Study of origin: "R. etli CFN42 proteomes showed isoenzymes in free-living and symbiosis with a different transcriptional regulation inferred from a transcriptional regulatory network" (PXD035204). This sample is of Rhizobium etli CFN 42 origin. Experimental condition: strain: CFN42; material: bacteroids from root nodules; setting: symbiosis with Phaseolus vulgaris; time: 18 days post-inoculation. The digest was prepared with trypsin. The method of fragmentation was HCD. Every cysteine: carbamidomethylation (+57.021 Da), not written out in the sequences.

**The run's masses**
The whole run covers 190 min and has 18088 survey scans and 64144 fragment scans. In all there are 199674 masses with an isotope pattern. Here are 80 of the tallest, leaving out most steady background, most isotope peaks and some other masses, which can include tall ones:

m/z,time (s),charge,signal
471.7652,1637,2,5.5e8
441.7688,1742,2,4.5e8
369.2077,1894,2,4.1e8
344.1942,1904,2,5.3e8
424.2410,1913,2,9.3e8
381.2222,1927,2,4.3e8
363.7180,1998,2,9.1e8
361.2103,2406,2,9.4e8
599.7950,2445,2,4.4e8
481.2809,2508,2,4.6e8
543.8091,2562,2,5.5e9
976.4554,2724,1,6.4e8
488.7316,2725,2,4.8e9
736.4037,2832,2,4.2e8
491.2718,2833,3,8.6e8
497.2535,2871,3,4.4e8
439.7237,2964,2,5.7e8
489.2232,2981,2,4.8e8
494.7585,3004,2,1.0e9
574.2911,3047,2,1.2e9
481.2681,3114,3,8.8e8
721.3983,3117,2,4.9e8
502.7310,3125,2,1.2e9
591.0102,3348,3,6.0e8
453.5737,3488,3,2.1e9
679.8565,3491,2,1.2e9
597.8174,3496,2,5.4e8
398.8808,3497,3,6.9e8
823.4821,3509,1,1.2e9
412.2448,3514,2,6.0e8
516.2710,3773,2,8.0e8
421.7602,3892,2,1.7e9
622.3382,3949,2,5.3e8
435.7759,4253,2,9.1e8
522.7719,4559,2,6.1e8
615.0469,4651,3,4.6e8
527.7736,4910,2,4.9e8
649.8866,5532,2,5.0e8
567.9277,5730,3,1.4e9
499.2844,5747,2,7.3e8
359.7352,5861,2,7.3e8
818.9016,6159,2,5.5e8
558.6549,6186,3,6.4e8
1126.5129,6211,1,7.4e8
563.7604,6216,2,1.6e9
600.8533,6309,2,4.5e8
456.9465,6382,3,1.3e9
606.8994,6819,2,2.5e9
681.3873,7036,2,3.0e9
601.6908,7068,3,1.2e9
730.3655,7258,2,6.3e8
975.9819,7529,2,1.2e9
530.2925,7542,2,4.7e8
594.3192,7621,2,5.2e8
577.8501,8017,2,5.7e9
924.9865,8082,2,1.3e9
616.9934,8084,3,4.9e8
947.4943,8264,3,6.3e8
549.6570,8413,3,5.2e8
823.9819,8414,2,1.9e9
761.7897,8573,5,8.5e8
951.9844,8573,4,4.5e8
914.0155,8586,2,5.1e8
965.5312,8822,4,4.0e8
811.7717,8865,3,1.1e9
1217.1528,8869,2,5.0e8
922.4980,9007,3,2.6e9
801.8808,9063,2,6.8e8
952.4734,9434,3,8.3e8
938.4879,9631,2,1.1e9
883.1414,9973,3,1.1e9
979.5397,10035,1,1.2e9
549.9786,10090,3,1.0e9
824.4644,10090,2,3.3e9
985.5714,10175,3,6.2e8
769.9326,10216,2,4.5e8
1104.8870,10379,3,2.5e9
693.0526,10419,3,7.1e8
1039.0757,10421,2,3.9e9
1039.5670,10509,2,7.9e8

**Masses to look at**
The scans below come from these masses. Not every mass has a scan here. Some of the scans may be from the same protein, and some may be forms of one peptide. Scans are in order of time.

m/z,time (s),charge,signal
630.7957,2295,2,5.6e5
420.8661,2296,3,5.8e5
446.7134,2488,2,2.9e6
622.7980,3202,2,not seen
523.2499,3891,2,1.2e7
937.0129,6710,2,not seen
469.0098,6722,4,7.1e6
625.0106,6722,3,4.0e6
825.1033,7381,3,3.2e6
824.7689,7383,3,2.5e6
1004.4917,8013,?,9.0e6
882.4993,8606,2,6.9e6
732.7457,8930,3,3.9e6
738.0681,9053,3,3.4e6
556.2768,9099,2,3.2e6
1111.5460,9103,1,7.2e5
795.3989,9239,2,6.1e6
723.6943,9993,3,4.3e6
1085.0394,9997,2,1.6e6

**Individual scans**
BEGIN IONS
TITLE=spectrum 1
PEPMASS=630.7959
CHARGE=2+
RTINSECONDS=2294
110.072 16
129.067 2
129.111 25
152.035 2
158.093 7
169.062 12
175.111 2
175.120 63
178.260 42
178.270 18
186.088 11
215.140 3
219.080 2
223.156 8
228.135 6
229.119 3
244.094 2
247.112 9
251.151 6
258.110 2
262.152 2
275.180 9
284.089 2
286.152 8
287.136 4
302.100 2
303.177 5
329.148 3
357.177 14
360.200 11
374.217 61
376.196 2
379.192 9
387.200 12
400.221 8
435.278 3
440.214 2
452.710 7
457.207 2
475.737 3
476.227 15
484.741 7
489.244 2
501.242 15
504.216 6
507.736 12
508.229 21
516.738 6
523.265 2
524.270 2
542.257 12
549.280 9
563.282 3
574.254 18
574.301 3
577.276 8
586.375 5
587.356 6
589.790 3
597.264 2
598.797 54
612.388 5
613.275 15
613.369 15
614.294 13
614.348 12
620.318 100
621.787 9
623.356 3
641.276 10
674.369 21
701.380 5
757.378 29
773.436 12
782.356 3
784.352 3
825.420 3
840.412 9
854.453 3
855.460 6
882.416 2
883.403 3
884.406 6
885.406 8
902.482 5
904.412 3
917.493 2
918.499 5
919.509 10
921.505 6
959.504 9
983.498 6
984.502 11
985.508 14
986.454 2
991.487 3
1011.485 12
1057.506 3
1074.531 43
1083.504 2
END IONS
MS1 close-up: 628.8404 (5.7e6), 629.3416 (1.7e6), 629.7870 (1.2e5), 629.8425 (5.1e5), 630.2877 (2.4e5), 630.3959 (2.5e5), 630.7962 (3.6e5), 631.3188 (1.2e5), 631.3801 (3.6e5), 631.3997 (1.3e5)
First choice: IDQM[Oxidation]HPFNSR (very high, 99%)
Annotation:
  110.072 imm(H)
  158.093 y1-NH3+
  175.120 y1+
  229.119 b2+
  262.152 y2+
  357.177 b3+
  376.196 y3+
  379.192 y6++
  440.214 b4-CH4SO+
  452.710 y7++
  484.741 y8-CH4SO++
  504.216 b4+
  507.736 y8-H2O++
  508.229 y8-NH3++
  516.738 y8++
  523.265 y4+
  542.257 y9-CH4SO++
  574.254 y9++
  577.276 b5-CH4SO+
  598.797 prec-CH4SO++
  613.275 a5+
  620.318 y5+
  621.787 prec-H2O++
  641.276 b5+
  757.378 y6+
  840.412 y7-CH4SO+
  904.412 y7+
  1083.504 y9-CH4SO+

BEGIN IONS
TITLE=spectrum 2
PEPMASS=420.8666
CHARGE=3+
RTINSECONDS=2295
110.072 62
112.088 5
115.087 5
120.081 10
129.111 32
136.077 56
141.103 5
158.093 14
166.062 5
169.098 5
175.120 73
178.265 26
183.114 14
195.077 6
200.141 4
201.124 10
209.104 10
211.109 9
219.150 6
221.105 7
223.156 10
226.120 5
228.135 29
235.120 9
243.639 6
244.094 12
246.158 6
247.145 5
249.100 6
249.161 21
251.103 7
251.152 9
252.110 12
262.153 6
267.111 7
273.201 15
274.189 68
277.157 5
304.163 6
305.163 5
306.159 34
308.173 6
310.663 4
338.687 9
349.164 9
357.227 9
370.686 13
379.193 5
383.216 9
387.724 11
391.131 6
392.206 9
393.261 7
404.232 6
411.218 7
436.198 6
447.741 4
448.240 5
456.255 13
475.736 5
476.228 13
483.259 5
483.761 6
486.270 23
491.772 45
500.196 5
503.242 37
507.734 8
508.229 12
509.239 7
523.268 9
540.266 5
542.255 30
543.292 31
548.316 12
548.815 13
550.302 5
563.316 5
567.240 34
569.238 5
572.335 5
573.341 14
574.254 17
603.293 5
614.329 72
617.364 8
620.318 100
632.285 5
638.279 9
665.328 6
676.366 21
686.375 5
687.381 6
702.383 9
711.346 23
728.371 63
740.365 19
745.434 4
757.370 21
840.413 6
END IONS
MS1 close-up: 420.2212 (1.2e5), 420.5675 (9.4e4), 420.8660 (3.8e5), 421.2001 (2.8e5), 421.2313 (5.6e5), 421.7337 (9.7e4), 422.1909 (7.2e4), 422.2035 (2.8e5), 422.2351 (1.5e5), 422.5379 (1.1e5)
Same neutral mass as scan 1, at another charge and at about the same time. Recurring here: that scan's y1+, y2+, y4+, y5+, y6++ and y9++.
First choice: IDQM[Oxidation]HPFNSR (very high, 99%)
Annotation:
  110.072 imm(H)
  112.088 imm(R-NH3)
  120.081 imm(F)
  158.093 y1-NH3+
  175.120 y1+
  201.124 a2+
  211.109 b2-H2O+
  262.153 y2+
  310.663 y5++
  379.193 y6++
  391.131 DQM[Oxidation] internal
  507.734 y8-H2O++
  508.229 y8-NH3++
  523.268 y4+
  542.255 y9-CH4SO++
  574.254 y9++
  603.293 y5-NH3+
  620.318 y5+
  840.413 y7-CH4SO+

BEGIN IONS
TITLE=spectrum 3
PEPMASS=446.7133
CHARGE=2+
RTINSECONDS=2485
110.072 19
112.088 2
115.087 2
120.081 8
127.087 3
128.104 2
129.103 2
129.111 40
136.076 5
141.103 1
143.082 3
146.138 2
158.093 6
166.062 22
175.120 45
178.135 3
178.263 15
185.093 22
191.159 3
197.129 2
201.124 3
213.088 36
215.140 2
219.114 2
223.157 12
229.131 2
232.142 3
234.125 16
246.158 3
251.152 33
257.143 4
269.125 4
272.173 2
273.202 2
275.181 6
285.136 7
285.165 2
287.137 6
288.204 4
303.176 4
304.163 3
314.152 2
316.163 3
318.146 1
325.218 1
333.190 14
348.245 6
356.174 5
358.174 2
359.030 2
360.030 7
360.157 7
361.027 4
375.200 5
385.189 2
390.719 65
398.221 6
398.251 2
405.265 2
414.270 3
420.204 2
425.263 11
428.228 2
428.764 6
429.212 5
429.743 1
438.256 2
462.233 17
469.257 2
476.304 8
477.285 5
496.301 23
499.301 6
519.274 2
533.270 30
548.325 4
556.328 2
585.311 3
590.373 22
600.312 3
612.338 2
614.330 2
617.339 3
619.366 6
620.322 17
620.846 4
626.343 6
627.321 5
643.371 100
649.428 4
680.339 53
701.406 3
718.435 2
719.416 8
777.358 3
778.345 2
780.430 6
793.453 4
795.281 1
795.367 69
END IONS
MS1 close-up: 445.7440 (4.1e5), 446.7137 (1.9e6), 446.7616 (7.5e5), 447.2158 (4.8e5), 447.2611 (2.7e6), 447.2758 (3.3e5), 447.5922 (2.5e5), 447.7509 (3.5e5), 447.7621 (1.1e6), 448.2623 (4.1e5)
First choice: PDFAESAR (very high, 99%)
Annotation:
  112.088 imm(R-NH3)
  120.081 imm(F)
  158.093 y1-NH3+
  175.120 y1+
  185.093 a2+
  213.088 b2+
  229.131 y2-NH3+
  246.158 y2+
  316.163 y3-NH3+
  333.190 y3+
  360.157 b3+
  462.233 y4+
  533.270 y5+
  680.339 y6+
  777.358 y7-H2O+
  778.345 y7-NH3+
  795.367 y7+

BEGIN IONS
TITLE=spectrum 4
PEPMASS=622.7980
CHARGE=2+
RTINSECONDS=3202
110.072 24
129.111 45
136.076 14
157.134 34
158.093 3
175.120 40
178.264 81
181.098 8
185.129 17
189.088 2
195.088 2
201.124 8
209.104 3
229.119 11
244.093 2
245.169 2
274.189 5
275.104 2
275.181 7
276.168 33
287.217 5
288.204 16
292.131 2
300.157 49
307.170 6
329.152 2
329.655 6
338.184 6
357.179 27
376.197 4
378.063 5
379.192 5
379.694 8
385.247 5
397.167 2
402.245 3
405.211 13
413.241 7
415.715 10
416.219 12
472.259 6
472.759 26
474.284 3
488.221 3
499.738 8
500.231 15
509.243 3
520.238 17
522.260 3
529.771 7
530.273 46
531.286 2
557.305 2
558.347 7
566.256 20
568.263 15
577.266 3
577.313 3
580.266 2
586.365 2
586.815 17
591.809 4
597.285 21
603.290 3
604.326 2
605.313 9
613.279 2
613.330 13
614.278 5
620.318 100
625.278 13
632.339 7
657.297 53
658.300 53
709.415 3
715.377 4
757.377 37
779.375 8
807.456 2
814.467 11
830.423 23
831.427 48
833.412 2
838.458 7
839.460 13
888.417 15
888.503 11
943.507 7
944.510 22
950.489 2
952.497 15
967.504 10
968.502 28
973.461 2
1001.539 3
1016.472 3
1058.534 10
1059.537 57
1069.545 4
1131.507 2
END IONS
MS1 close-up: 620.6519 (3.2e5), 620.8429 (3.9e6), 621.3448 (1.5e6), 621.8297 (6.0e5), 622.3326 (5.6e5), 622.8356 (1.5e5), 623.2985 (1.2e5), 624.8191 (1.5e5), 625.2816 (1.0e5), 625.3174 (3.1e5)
Against scan 1, the neutral mass is about 16.00 Da lighter. The peaks in common include scan 1's b2+, b3+, y1+, y3+, y5+, y6+ and y6++. Moved by the same mass, divided by the ion's charge: scan 1's b4+ to 488.221, b5+ to 625.278, y7+ to 888.417, y9++ to 566.256.
First choice: IDQMHPFNSR (very high, 99%)
Annotation:
  110.072 imm(H)
  158.093 y1-NH3+
  175.120 y1+
  201.124 a2+
  229.119 b2+
  357.179 b3+
  376.197 y3+
  379.192 y6++
  397.167 QMH internal
  488.221 b4+
  499.738 y8-H2O++
  500.231 y8-NH3++
  566.256 y9++
  597.285 a5+
  603.290 y5-NH3+
  620.318 y5+
  625.278 b5+
  757.377 y6+
  888.417 y7+
  1016.472 y8+
  1131.507 y9+

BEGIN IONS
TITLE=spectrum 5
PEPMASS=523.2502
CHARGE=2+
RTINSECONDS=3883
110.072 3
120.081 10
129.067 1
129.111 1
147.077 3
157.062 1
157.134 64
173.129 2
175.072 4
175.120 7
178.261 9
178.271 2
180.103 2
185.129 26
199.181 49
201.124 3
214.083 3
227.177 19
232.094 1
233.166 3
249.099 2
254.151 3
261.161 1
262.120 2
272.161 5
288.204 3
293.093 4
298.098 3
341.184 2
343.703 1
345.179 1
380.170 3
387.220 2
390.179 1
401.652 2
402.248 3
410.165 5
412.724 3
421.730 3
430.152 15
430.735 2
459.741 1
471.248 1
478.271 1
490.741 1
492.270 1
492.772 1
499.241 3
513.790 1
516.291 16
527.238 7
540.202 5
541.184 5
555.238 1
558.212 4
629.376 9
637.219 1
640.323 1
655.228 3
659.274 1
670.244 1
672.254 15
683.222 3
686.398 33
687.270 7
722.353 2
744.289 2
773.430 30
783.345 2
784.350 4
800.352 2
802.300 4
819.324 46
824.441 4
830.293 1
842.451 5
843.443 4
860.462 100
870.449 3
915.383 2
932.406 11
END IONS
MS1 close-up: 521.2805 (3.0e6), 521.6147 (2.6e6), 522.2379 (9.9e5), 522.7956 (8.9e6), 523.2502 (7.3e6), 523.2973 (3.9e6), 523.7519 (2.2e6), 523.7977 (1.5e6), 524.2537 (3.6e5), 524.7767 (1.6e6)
First choice: LLFNQHCGG (very high, 99%)
Annotation:
  110.072 imm(H)
  120.081 imm(F)
  199.181 a2+
  227.177 b2+
  293.093 y3+
  380.170 NQH internal
  390.179 FNQ internal
  401.652 y7-NH3++
  410.165 y7++
  430.152 y4+
  527.238 FNQH internal
  540.202 NQHC internal
  541.184 y5-NH3+
  558.212 y5+
  655.228 y6-NH3+
  672.254 y6+
  802.300 y7-NH3+
  819.324 y7+
  915.383 y8-NH3+
  932.406 y8+
Probable co-eluting peptide: ALSSGLNNIR, 2+, precursor 522.80. Ions: y1+ 175.120, b2+ 185.129, b3+ 272.161, y2+ 288.204, y3+ 402.248, y4+ 516.291, y5+ 629.376, y6+ 686.398, y7+ 773.430, y8+ 860.462

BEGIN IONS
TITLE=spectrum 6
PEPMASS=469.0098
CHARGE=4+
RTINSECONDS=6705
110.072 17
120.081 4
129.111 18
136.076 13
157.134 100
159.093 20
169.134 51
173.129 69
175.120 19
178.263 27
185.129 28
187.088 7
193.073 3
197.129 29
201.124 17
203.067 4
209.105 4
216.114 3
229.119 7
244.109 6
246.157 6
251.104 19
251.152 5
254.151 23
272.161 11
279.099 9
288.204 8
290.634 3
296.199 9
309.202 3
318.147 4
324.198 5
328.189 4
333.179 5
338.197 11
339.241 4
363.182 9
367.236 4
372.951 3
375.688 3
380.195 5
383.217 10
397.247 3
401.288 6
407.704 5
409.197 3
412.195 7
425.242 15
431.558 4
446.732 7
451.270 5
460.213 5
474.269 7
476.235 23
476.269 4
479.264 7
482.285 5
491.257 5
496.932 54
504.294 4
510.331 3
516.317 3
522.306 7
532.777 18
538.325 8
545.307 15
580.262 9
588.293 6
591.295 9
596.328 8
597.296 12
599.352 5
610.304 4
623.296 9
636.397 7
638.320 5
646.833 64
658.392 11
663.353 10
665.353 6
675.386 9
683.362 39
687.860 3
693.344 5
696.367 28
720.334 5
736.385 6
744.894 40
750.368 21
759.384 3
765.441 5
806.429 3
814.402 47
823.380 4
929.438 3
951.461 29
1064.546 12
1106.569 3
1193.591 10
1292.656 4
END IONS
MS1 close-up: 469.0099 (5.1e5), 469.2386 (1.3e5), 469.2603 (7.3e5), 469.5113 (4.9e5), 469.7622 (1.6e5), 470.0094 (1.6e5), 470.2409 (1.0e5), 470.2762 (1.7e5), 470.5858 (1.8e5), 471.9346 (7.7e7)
First choice: AISIPVVELHMSNVHAR (very high, 99%)
Annotation:
  110.072 imm(H)
  157.134 a2+
  169.134 PV-CO internal
  173.129 IS-CO internal
  175.120 y1+
  185.129 b2+
  197.129 PV internal
  201.124 IS internal
  209.105 HA internal
  229.119 VE internal
  246.157 y2+
  251.152 LH internal
  254.151 b3-H2O+
  272.161 b3+
  296.199 PVV internal
  328.189 VVE internal
  333.179 y6-H2O++
  367.236 b4-H2O+
  380.195 ELH internal
  383.217 y3+
  397.247 SIPV internal
  407.704 y7++
  425.242 PVVE internal
  431.558 y11+++
  476.235 y8++
  479.264 VELH internal
  482.285 y4+
  496.932 y13+++
  532.777 y9++
  538.325 PVVEL internal
  588.293 y10-H2O++
  596.328 y5+
  597.296 y10++
  638.320 y11-NH3++
  646.833 y11++
  665.353 y6-H2O+
  675.386 PVVELH internal
  683.362 y6+
  687.860 b13-NH3++
  696.367 b13++
  736.385 y13-NH3++
  744.894 y13++
  814.402 y7+
  951.461 y8+
  1064.546 y9+
  1193.591 y10+
  1292.656 y11+

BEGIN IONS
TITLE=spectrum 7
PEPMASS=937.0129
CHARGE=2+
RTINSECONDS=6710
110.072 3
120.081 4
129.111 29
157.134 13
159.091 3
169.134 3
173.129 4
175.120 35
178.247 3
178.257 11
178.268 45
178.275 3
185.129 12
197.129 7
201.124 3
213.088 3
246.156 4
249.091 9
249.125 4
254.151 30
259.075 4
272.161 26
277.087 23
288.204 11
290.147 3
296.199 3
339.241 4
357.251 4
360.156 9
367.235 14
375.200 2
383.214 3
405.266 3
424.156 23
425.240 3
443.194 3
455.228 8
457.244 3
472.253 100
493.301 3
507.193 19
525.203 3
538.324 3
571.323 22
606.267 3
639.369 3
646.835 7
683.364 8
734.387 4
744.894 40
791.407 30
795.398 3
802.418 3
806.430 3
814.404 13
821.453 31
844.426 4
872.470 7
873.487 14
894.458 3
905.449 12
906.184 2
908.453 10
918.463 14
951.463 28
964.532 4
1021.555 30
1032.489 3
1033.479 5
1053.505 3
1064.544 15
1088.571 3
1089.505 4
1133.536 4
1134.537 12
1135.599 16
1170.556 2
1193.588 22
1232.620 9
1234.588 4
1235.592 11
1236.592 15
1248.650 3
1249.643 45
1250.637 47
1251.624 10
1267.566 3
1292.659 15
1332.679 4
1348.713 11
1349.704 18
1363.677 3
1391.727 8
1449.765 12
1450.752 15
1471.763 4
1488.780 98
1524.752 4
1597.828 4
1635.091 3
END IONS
Same neutral mass as scan 6, at another charge and at about the same time. Shared peaks include scan 6's y6+, y7+, y8+, y9+, y10+, y11+, y11++ and y13++.
First choice: AISIPVVELHMSNVHAR (very high, 99%)
Annotation:
  110.072 imm(H)
  157.134 a2+
  175.120 y1+
  185.129 b2+
  246.156 y2+
  254.151 b3-H2O+
  272.161 b3+
  296.199 PVV internal
  367.235 b4-H2O+
  383.214 y3+
  425.240 PVVE internal
  538.324 PVVEL internal
  646.835 y11++
  683.364 y6+
  744.894 y13++
  814.404 y7+
  951.463 y8+
  1064.544 y9+
  1193.588 y10+
  1292.659 y11+
  1391.727 b13+
  1471.763 y13-NH3+
  1488.780 y13+

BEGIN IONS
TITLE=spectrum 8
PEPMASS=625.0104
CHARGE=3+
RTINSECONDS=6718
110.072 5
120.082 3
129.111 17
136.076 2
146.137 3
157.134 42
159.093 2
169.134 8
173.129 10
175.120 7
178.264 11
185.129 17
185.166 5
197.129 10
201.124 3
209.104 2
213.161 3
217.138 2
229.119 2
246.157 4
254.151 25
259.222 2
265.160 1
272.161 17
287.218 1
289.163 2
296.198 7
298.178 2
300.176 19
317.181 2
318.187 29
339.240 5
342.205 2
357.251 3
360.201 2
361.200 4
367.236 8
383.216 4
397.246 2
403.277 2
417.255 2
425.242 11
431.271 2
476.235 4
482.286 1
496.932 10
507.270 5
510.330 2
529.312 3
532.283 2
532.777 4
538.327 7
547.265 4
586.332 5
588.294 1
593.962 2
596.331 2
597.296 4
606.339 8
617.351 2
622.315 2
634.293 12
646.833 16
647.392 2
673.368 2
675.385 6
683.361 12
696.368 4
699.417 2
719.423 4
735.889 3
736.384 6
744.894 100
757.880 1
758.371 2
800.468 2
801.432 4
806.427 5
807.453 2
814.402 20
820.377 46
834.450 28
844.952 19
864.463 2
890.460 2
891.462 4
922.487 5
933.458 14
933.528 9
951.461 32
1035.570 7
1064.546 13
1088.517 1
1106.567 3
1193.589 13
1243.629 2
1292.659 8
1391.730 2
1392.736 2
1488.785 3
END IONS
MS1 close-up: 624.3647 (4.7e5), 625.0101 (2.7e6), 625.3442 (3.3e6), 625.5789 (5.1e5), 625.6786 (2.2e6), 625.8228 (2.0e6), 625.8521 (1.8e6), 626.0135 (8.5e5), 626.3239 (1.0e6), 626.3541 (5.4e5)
The same neutral mass as scan 6, in a different charge state and at about the same time. The peaks in common include that scan's y8++, y9+, y9++, y10+, y10++, y11+, y11++ and y13++.
First choice: AISIPVVELHMSNVHAR (very high, 99%)
Annotation:
  110.072 imm(H)
  157.134 a2+
  169.134 PV-CO internal
  173.129 IS-CO internal
  175.120 y1+
  185.129 b2+
  197.129 PV internal
  201.124 IS internal
  209.104 HA internal
  229.119 VE internal
  246.157 y2+
  254.151 b3-H2O+
  272.161 b3+
  296.198 PVV internal
  298.178 SIP internal
  342.205 VEL internal
  367.236 b4-H2O+
  383.216 y3+
  397.246 SIPV internal
  425.242 PVVE internal
  476.235 y8++
  482.286 y4+
  532.777 y9++
  538.327 PVVEL internal
  588.294 y10-H2O++
  596.331 y5+
  597.296 y10++
  646.833 y11++
  675.385 PVVELH internal
  683.361 y6+
  696.368 b13++
  735.889 y13-H2O++
  736.384 y13-NH3++
  744.894 y13++
  801.432 y14++
  814.402 y7+
  844.952 y15++
  933.458 y8-H2O+
  951.461 y8+
  1064.546 y9+
  1193.589 y10+
  1292.659 y11+
  1391.730 b13+
  1392.736 b13+ M+1
  1488.785 y13+

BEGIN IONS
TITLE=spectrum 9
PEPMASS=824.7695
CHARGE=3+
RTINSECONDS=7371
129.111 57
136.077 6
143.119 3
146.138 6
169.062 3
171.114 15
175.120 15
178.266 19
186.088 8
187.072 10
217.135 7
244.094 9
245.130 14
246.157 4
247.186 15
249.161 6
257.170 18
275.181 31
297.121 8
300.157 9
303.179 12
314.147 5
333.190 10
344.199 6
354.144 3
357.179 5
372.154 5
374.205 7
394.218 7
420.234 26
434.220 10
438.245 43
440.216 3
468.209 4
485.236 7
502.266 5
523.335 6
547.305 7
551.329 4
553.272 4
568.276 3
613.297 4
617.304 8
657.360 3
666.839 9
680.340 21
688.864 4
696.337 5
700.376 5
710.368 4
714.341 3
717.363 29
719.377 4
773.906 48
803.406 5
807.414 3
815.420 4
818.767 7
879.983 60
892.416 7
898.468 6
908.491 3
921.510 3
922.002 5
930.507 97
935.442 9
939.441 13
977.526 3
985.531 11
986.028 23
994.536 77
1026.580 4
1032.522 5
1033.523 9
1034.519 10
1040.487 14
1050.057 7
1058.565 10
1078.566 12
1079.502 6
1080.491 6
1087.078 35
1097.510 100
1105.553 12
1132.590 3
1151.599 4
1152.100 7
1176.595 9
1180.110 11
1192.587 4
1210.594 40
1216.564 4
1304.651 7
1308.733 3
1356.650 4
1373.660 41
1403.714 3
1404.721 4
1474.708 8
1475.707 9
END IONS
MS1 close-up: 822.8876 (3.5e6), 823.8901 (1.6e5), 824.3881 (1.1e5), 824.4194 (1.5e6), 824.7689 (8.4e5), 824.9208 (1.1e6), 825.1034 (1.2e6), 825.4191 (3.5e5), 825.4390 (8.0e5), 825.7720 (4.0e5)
Compared with scan 3, this peptide measures about 1579.87 Da heavier. The peaks in common include that scan's y1+, y2+, y3+ and y6+.
First choice: LGEGQQTIVLTVQGRPDFAESAR (very high, 99%)
Annotation:
  143.119 a2+
  169.062 GE-H2O internal
  171.114 b2+
  175.120 y1+
  186.088 GQ internal
  187.072 GE internal
  244.094 GEG internal
  246.157 y2+
  300.157 b3+
  314.147 GQQ internal
  333.190 y3+
  357.179 b4+
  372.154 GEGQ internal
  468.209 b5-NH3+
  485.236 b5+
  553.272 y10++
  613.297 b6+
  617.304 y11++
  666.839 y12++
  680.340 y6+
  696.337 b7-H2O+
  714.341 b7+
  717.363 y13++
  773.906 y14++
  818.767 prec-H2O+++
  879.983 y16++
  892.416 y8+
  908.491 b9-H2O+
  930.507 y17++
  985.531 y18-H2O++
  986.028 y18-NH3++
  994.536 y18++
  1050.057 y19-NH3++
  1058.565 y19++
  1078.566 y20-NH3++
  1087.078 y20++
  1105.553 y10+
  1151.599 y21++
  1152.100 y21++ M+1
  1180.110 y22++

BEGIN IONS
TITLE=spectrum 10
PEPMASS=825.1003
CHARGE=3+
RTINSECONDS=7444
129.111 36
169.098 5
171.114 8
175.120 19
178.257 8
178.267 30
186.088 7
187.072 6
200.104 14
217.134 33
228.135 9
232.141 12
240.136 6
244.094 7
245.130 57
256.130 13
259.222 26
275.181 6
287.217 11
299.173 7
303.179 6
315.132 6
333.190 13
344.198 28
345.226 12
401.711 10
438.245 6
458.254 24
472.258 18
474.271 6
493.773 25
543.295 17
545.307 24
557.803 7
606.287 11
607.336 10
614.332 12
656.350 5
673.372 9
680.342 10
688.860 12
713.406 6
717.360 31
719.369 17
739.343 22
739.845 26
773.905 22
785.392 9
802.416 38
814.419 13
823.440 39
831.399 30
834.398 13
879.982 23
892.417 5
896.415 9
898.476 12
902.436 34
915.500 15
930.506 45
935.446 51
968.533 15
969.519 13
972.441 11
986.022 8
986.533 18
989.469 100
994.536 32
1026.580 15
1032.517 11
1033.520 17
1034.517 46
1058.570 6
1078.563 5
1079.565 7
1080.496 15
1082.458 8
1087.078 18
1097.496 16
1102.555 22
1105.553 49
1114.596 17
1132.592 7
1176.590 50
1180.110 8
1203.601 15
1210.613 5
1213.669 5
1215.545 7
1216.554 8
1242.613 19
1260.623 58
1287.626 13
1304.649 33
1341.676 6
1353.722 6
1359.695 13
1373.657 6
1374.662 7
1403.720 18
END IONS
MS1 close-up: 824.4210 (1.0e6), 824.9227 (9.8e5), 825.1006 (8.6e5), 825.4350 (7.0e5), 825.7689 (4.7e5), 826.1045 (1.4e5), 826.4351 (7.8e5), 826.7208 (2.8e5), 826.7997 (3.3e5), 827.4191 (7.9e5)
First choice: LGEGQQTIVLTVQGRPDFAESAR as its M+1 isotope (very high, 99%)
Annotation:
  171.114 b2+
  175.120 y1+
  244.094 GEG internal
  315.132 EGQ internal
  333.190 y3+
  680.342 y6+
  717.360 y13++
  773.905 y14++
  823.440 y15++
  879.982 y16++
  892.417 y8+
  930.506 y17++
  986.022 y18-NH3++
  994.536 y18++
  1058.570 y19++
  1078.563 y20-NH3++
  1087.078 y20++
  1105.553 y10+
  1180.110 y22++

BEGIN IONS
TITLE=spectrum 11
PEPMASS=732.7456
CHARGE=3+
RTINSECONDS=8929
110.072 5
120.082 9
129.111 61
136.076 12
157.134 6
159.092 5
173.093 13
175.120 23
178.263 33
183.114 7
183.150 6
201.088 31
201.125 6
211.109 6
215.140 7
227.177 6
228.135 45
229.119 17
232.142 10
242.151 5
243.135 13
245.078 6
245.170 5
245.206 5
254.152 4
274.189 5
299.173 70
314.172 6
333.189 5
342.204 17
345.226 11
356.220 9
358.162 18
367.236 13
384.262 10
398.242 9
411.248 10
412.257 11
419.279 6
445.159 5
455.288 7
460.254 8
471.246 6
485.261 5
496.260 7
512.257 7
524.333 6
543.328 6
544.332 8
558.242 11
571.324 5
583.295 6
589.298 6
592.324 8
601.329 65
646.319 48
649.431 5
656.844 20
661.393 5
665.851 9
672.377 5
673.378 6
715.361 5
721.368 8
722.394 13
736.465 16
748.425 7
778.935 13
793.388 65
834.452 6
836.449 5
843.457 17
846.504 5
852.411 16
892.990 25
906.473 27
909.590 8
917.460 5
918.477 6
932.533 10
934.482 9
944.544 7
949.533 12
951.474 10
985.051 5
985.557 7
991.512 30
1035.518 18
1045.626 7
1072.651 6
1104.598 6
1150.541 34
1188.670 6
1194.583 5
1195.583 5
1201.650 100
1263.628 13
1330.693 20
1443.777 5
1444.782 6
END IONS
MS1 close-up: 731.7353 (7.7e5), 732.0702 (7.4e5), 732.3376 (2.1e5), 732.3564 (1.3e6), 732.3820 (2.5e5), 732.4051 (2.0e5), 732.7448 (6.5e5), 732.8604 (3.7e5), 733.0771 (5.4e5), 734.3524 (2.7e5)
First choice: LNAIVELLEPIGGESHLHVR (very high, 99%)
Annotation:
  110.072 imm(H)
  175.120 y1+
  201.125 VE-CO internal
  211.109 b2-NH3+
  215.140 EL-CO internal
  227.177 LL internal
  228.135 b2+
  229.119 VE internal
  243.135 EL internal
  274.189 y2+
  299.173 b3+
  342.204 IVE internal
  356.220 ELL internal
  384.262 a4+
  398.242 NAIV internal
  411.248 y3+
  412.257 b4+
  455.288 IVEL internal
  485.261 ELLE internal
  496.260 y9++
  524.333 y4+
  592.324 y11-H2O++
  601.329 y11++
  656.844 y12-H2O++
  661.393 y5+
  665.851 y12++
  722.394 y13++
  748.425 y6+
  778.935 y14++
  834.452 y15-H2O++
  843.457 y15++
  892.990 y16++
  917.460 y8-NH3+
  934.482 y8+
  949.533 y17++
  985.051 y18++
  985.557 y18++ M+1
  991.512 y9+
  1104.598 y10+
  1201.650 y11+
  1330.693 y12+
  1443.777 y13+
  1444.782 y13+ M+1

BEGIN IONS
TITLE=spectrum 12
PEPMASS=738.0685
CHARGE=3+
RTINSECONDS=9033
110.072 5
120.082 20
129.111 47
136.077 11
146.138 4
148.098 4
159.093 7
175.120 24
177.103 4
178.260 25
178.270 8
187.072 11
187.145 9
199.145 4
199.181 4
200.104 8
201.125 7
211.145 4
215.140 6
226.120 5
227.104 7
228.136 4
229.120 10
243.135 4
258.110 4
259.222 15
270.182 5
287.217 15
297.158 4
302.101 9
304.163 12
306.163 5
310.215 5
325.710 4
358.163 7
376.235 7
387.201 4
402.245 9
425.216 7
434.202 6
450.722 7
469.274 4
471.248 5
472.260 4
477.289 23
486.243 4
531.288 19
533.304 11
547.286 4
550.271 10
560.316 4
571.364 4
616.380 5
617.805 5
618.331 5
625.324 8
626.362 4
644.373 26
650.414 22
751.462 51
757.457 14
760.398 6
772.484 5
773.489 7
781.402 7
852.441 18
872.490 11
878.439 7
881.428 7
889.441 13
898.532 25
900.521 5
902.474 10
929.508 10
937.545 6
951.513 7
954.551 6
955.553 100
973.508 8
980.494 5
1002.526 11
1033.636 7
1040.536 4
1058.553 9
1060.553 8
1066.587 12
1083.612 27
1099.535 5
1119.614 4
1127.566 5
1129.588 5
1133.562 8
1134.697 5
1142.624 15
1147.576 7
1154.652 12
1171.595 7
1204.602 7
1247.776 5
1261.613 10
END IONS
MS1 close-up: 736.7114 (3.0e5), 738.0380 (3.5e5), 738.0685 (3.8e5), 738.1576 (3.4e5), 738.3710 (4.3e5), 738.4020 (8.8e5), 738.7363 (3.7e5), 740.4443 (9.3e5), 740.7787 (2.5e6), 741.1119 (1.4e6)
First choice: unidentified

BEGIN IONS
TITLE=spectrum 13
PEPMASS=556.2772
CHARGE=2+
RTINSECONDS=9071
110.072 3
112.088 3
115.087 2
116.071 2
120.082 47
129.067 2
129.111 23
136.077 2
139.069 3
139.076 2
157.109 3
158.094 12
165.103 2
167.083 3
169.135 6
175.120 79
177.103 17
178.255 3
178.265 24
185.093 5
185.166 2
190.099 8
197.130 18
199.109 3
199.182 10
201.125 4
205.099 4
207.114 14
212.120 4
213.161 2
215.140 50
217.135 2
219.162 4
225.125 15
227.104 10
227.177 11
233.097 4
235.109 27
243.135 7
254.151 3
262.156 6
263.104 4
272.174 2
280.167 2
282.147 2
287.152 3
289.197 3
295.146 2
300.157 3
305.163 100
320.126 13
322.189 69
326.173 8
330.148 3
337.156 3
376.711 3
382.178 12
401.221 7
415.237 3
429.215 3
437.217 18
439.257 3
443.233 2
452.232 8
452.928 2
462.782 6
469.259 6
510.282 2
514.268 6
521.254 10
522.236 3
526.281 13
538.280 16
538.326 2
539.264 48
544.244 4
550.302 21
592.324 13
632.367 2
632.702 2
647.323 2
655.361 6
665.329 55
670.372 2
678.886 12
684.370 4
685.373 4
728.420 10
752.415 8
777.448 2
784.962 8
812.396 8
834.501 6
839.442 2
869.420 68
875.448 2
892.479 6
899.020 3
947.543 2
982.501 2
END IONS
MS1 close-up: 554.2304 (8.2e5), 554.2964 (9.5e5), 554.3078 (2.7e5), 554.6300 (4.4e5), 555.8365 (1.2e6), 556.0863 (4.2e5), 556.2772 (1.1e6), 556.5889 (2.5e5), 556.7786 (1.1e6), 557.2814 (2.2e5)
First choice: ELGFDIDFR (very high, 99%)
Annotation:
  112.088 imm(R-NH3)
  120.082 imm(F)
  157.109 y1-H2O+
  158.094 y1-NH3+
  175.120 y1+
  177.103 GF-CO internal
  205.099 GF internal
  215.140 a2+
  225.125 b2-H2O+
  235.109 FD-CO internal
  243.135 b2+
  263.104 FD internal
  282.147 b3-H2O+
  300.157 b3+
  305.163 y2-NH3+
  320.126 GFD internal
  322.189 y2+
  429.215 b4-H2O+
  437.217 y3+
  544.244 b5-H2O+
  550.302 y4+
  647.323 y5-H2O+
  665.329 y5+
  812.396 y6+
  869.420 y7+
  982.501 y8+

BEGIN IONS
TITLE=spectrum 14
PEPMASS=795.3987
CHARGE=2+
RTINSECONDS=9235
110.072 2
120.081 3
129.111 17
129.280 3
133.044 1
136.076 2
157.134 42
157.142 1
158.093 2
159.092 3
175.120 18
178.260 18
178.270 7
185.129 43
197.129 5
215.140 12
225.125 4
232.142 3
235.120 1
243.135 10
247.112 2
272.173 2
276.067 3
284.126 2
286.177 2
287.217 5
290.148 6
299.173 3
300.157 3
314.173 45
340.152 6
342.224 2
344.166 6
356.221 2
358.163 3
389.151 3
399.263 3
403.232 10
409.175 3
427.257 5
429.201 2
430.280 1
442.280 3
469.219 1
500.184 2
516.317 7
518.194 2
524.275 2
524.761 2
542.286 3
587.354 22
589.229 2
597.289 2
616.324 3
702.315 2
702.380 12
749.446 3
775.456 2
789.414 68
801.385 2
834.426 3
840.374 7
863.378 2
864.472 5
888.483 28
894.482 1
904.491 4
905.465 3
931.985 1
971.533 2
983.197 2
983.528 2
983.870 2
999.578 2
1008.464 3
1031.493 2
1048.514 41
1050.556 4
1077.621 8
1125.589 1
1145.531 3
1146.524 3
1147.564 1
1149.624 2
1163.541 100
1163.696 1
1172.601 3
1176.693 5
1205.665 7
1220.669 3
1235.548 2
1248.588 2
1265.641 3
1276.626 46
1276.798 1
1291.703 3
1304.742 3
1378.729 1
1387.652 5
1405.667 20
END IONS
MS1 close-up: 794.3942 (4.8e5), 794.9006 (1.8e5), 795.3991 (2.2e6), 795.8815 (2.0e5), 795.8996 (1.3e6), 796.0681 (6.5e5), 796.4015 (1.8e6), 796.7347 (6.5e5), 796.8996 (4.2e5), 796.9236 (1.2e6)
First choice: ALEIDCVSDALLDR (very high, 99%)
Annotation:
  133.044 imm(C(cam))
  157.134 a2+
  158.093 y1-NH3+
  175.120 y1+
  185.129 b2+
  215.140 LE-CO internal
  225.125 LE-H2O internal
  243.135 LE internal
  276.067 DC internal
  286.177 a3+
  290.148 y2+
  300.157 DAL internal
  314.173 b3+
  340.152 EID-H2O internal
  356.221 LEI internal
  358.163 EID internal
  389.151 IDC internal
  399.263 a4+
  403.232 y3+
  427.257 b4+
  516.317 y4+
  518.194 EIDC internal
  524.275 b5-H2O+
  524.761 y9++
  542.286 b5+
  587.354 y5+
  702.315 b6+
  702.380 y6+
  789.414 y7+
  801.385 b7+
  888.483 y8+
  1031.493 y9-NH3+
  1048.514 y9+
  1145.531 y10-H2O+
  1146.524 y10-NH3+
  1163.541 y10+
  1276.626 y11+
  1387.652 y12-H2O+
  1405.667 y12+

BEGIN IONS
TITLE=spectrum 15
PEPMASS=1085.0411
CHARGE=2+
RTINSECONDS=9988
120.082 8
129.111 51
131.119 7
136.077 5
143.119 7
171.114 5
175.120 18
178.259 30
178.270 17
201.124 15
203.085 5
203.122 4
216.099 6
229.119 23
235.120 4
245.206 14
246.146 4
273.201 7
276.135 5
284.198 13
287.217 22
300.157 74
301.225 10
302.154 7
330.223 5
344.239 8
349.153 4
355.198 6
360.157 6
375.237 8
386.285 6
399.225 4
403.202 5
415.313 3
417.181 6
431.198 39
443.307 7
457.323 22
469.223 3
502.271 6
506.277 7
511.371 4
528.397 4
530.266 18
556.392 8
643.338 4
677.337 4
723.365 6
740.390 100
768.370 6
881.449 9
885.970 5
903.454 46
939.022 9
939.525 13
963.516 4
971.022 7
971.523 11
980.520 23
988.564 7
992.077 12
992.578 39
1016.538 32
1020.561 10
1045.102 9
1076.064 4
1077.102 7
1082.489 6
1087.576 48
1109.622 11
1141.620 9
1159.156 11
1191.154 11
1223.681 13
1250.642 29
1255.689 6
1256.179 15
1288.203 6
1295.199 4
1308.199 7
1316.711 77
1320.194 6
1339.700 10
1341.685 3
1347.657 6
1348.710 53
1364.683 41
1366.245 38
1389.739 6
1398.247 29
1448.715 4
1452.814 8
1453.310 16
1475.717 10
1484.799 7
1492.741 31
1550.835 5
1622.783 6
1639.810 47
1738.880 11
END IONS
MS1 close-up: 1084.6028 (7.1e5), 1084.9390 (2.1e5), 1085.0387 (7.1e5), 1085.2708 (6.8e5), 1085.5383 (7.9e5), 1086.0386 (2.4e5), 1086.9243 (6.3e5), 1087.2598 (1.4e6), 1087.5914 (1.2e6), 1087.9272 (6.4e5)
First choice: DIAMVFQNYALYPHMTVR (very high, 99%)
Annotation:
  120.082 imm(F)
  136.077 imm(Y)
  175.120 y1+
  201.124 a2+
  203.085 AM internal
  229.119 b2+
  235.120 PH internal
  276.135 FQ internal
  300.157 b3+
  302.154 AMV internal
  349.153 NYA internal
  375.237 y3+
  403.202 a4+
  431.198 b4+
  469.223 HMTV internal
  502.271 a5+
  506.277 y4+
  530.266 b5+
  643.338 y5+
  677.337 b6+
  723.365 y6-NH3+
  740.390 y6+
  903.454 y7+
  1016.538 y8+
  1087.576 y9+
  1250.642 y10+
  1347.657 y11-NH3+
  1364.683 y11+
  1475.717 y12-NH3+
  1492.741 y12+
  1622.783 y13-NH3+
  1639.810 y13+
  1738.880 y14+

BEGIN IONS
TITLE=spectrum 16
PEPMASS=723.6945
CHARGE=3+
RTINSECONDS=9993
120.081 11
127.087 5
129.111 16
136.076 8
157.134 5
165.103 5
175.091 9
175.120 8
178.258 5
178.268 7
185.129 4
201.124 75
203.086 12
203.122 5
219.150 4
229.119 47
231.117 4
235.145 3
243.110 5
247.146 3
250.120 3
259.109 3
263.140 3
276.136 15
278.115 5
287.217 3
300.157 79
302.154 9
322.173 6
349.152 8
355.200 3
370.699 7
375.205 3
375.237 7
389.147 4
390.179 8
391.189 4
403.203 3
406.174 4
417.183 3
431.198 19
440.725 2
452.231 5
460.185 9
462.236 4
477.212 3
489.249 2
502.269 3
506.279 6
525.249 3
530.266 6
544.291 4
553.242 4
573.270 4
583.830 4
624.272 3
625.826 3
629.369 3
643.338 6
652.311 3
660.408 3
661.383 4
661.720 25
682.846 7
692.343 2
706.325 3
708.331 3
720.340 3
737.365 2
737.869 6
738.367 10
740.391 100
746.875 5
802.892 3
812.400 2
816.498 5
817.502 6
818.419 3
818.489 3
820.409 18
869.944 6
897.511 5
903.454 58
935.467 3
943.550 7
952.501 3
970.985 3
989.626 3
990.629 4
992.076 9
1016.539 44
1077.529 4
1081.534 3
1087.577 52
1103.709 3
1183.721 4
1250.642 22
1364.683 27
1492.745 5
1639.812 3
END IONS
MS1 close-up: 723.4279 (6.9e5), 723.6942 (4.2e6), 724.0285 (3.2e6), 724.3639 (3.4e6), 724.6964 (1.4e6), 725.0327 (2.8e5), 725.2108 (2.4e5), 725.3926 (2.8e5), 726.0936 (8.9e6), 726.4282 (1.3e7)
Same neutral mass as scan 15, in a different charge state and at about the same time. Shared peaks include scan 15's y6+, y7+, y8+, y9+, y10+, y11+, y12+ and y13+.
First choice: DIAMVFQNYALYPHMTVR (very high, 99%)
Annotation:
  120.081 imm(F)
  136.076 imm(Y)
  157.134 IA-CO internal
  175.091 AM-CO internal
  175.120 y1+
  185.129 IA internal
  201.124 a2+
  203.086 AM internal
  203.122 MV-CO internal
  219.150 VF-CO internal
  229.119 b2+
  231.117 MV internal
  243.110 QN internal
  247.146 VF internal
  250.120 NY-CO internal
  276.136 FQ internal
  278.115 NY internal
  300.157 b3+
  302.154 AMV internal
  322.173 y5++
  349.152 NYA internal
  370.699 y6++
  375.205 VFQ internal
  375.237 y3+
  390.179 FQN internal
  403.203 a4+
  406.174 QNY internal
  431.198 b4+
  452.231 y7++
  462.236 NYAL internal
  477.212 QNYA internal
  489.249 y4-NH3+
  502.269 a5+
  506.279 y4+
  530.266 b5+
  544.291 y9++
  553.242 FQNY internal
  625.826 y10++
  643.338 y5+
  682.846 y11++
  737.869 y12-H2O++
  738.367 y12-NH3++
  740.391 y6+
  746.875 y12++
  820.409 y13++
  869.944 y14++
  903.454 y7+
  935.467 y15++
  970.985 y16++
  1016.539 y8+
  1087.577 y9+
  1250.642 y10+
  1364.683 y11+
  1492.745 y12+
  1639.812 y13+

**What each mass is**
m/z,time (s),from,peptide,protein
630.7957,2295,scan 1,IDQM[Oxidation]HPFNSR,ugpC3
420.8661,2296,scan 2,IDQM[Oxidation]HPFNSR,ugpC3
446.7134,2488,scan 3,PDFAESAR,ugpC3
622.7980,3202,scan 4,IDQMHPFNSR,ugpC3
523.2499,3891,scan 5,LLFNQHCGG,Ferredoxin protein (Q8KLB0)
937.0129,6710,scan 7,AISIPVVELHMSNVHAR,aroQ-1
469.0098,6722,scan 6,AISIPVVELHMSNVHAR,aroQ-1
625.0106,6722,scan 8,AISIPVVELHMSNVHAR,aroQ-1
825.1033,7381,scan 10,LGEGQQTIVLTVQGRPDFAESAR as its M+1 isotope,ugpC3
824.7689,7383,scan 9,LGEGQQTIVLTVQGRPDFAESAR,ugpC3
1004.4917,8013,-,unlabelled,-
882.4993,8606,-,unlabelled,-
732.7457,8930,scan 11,LNAIVELLEPIGGESHLHVR,ugpC3
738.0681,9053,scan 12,unlabelled,-
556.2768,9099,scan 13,ELGFDIDFR,aroQ-1
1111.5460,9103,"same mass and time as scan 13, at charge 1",ELGFDIDFR,aroQ-1
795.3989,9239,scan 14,ALEIDCVSDALLDR,Ferredoxin protein (Q8KLB0)
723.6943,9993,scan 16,DIAMVFQNYALYPHMTVR,ugpC3
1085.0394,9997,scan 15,DIAMVFQNYALYPHMTVR,ugpC3

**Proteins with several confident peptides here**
- Scans 1, 2, 3, 4, 9, 10, 11, 15 and 16: 5 peptides of sn-glycerol-3-phosphate import ATP-binding protein UgpC 3 (ugpC3, Q2K1C8). These scans cover residues 76-93, 284-326 and 333-342 of its 348 residues.
- Scans 5 and 14: 2 peptides of Ferredoxin protein (RHE_PD00214, Q8KLB0). These scans cover residues 62-84 of its 84 residues.
- Scans 6, 7, 8 and 13: 2 peptides of 3-dehydroquinate dehydratase (aroQ-1, A0AAN1BES8). These scans cover residues 42-50 and 92-108 of its 145 residues.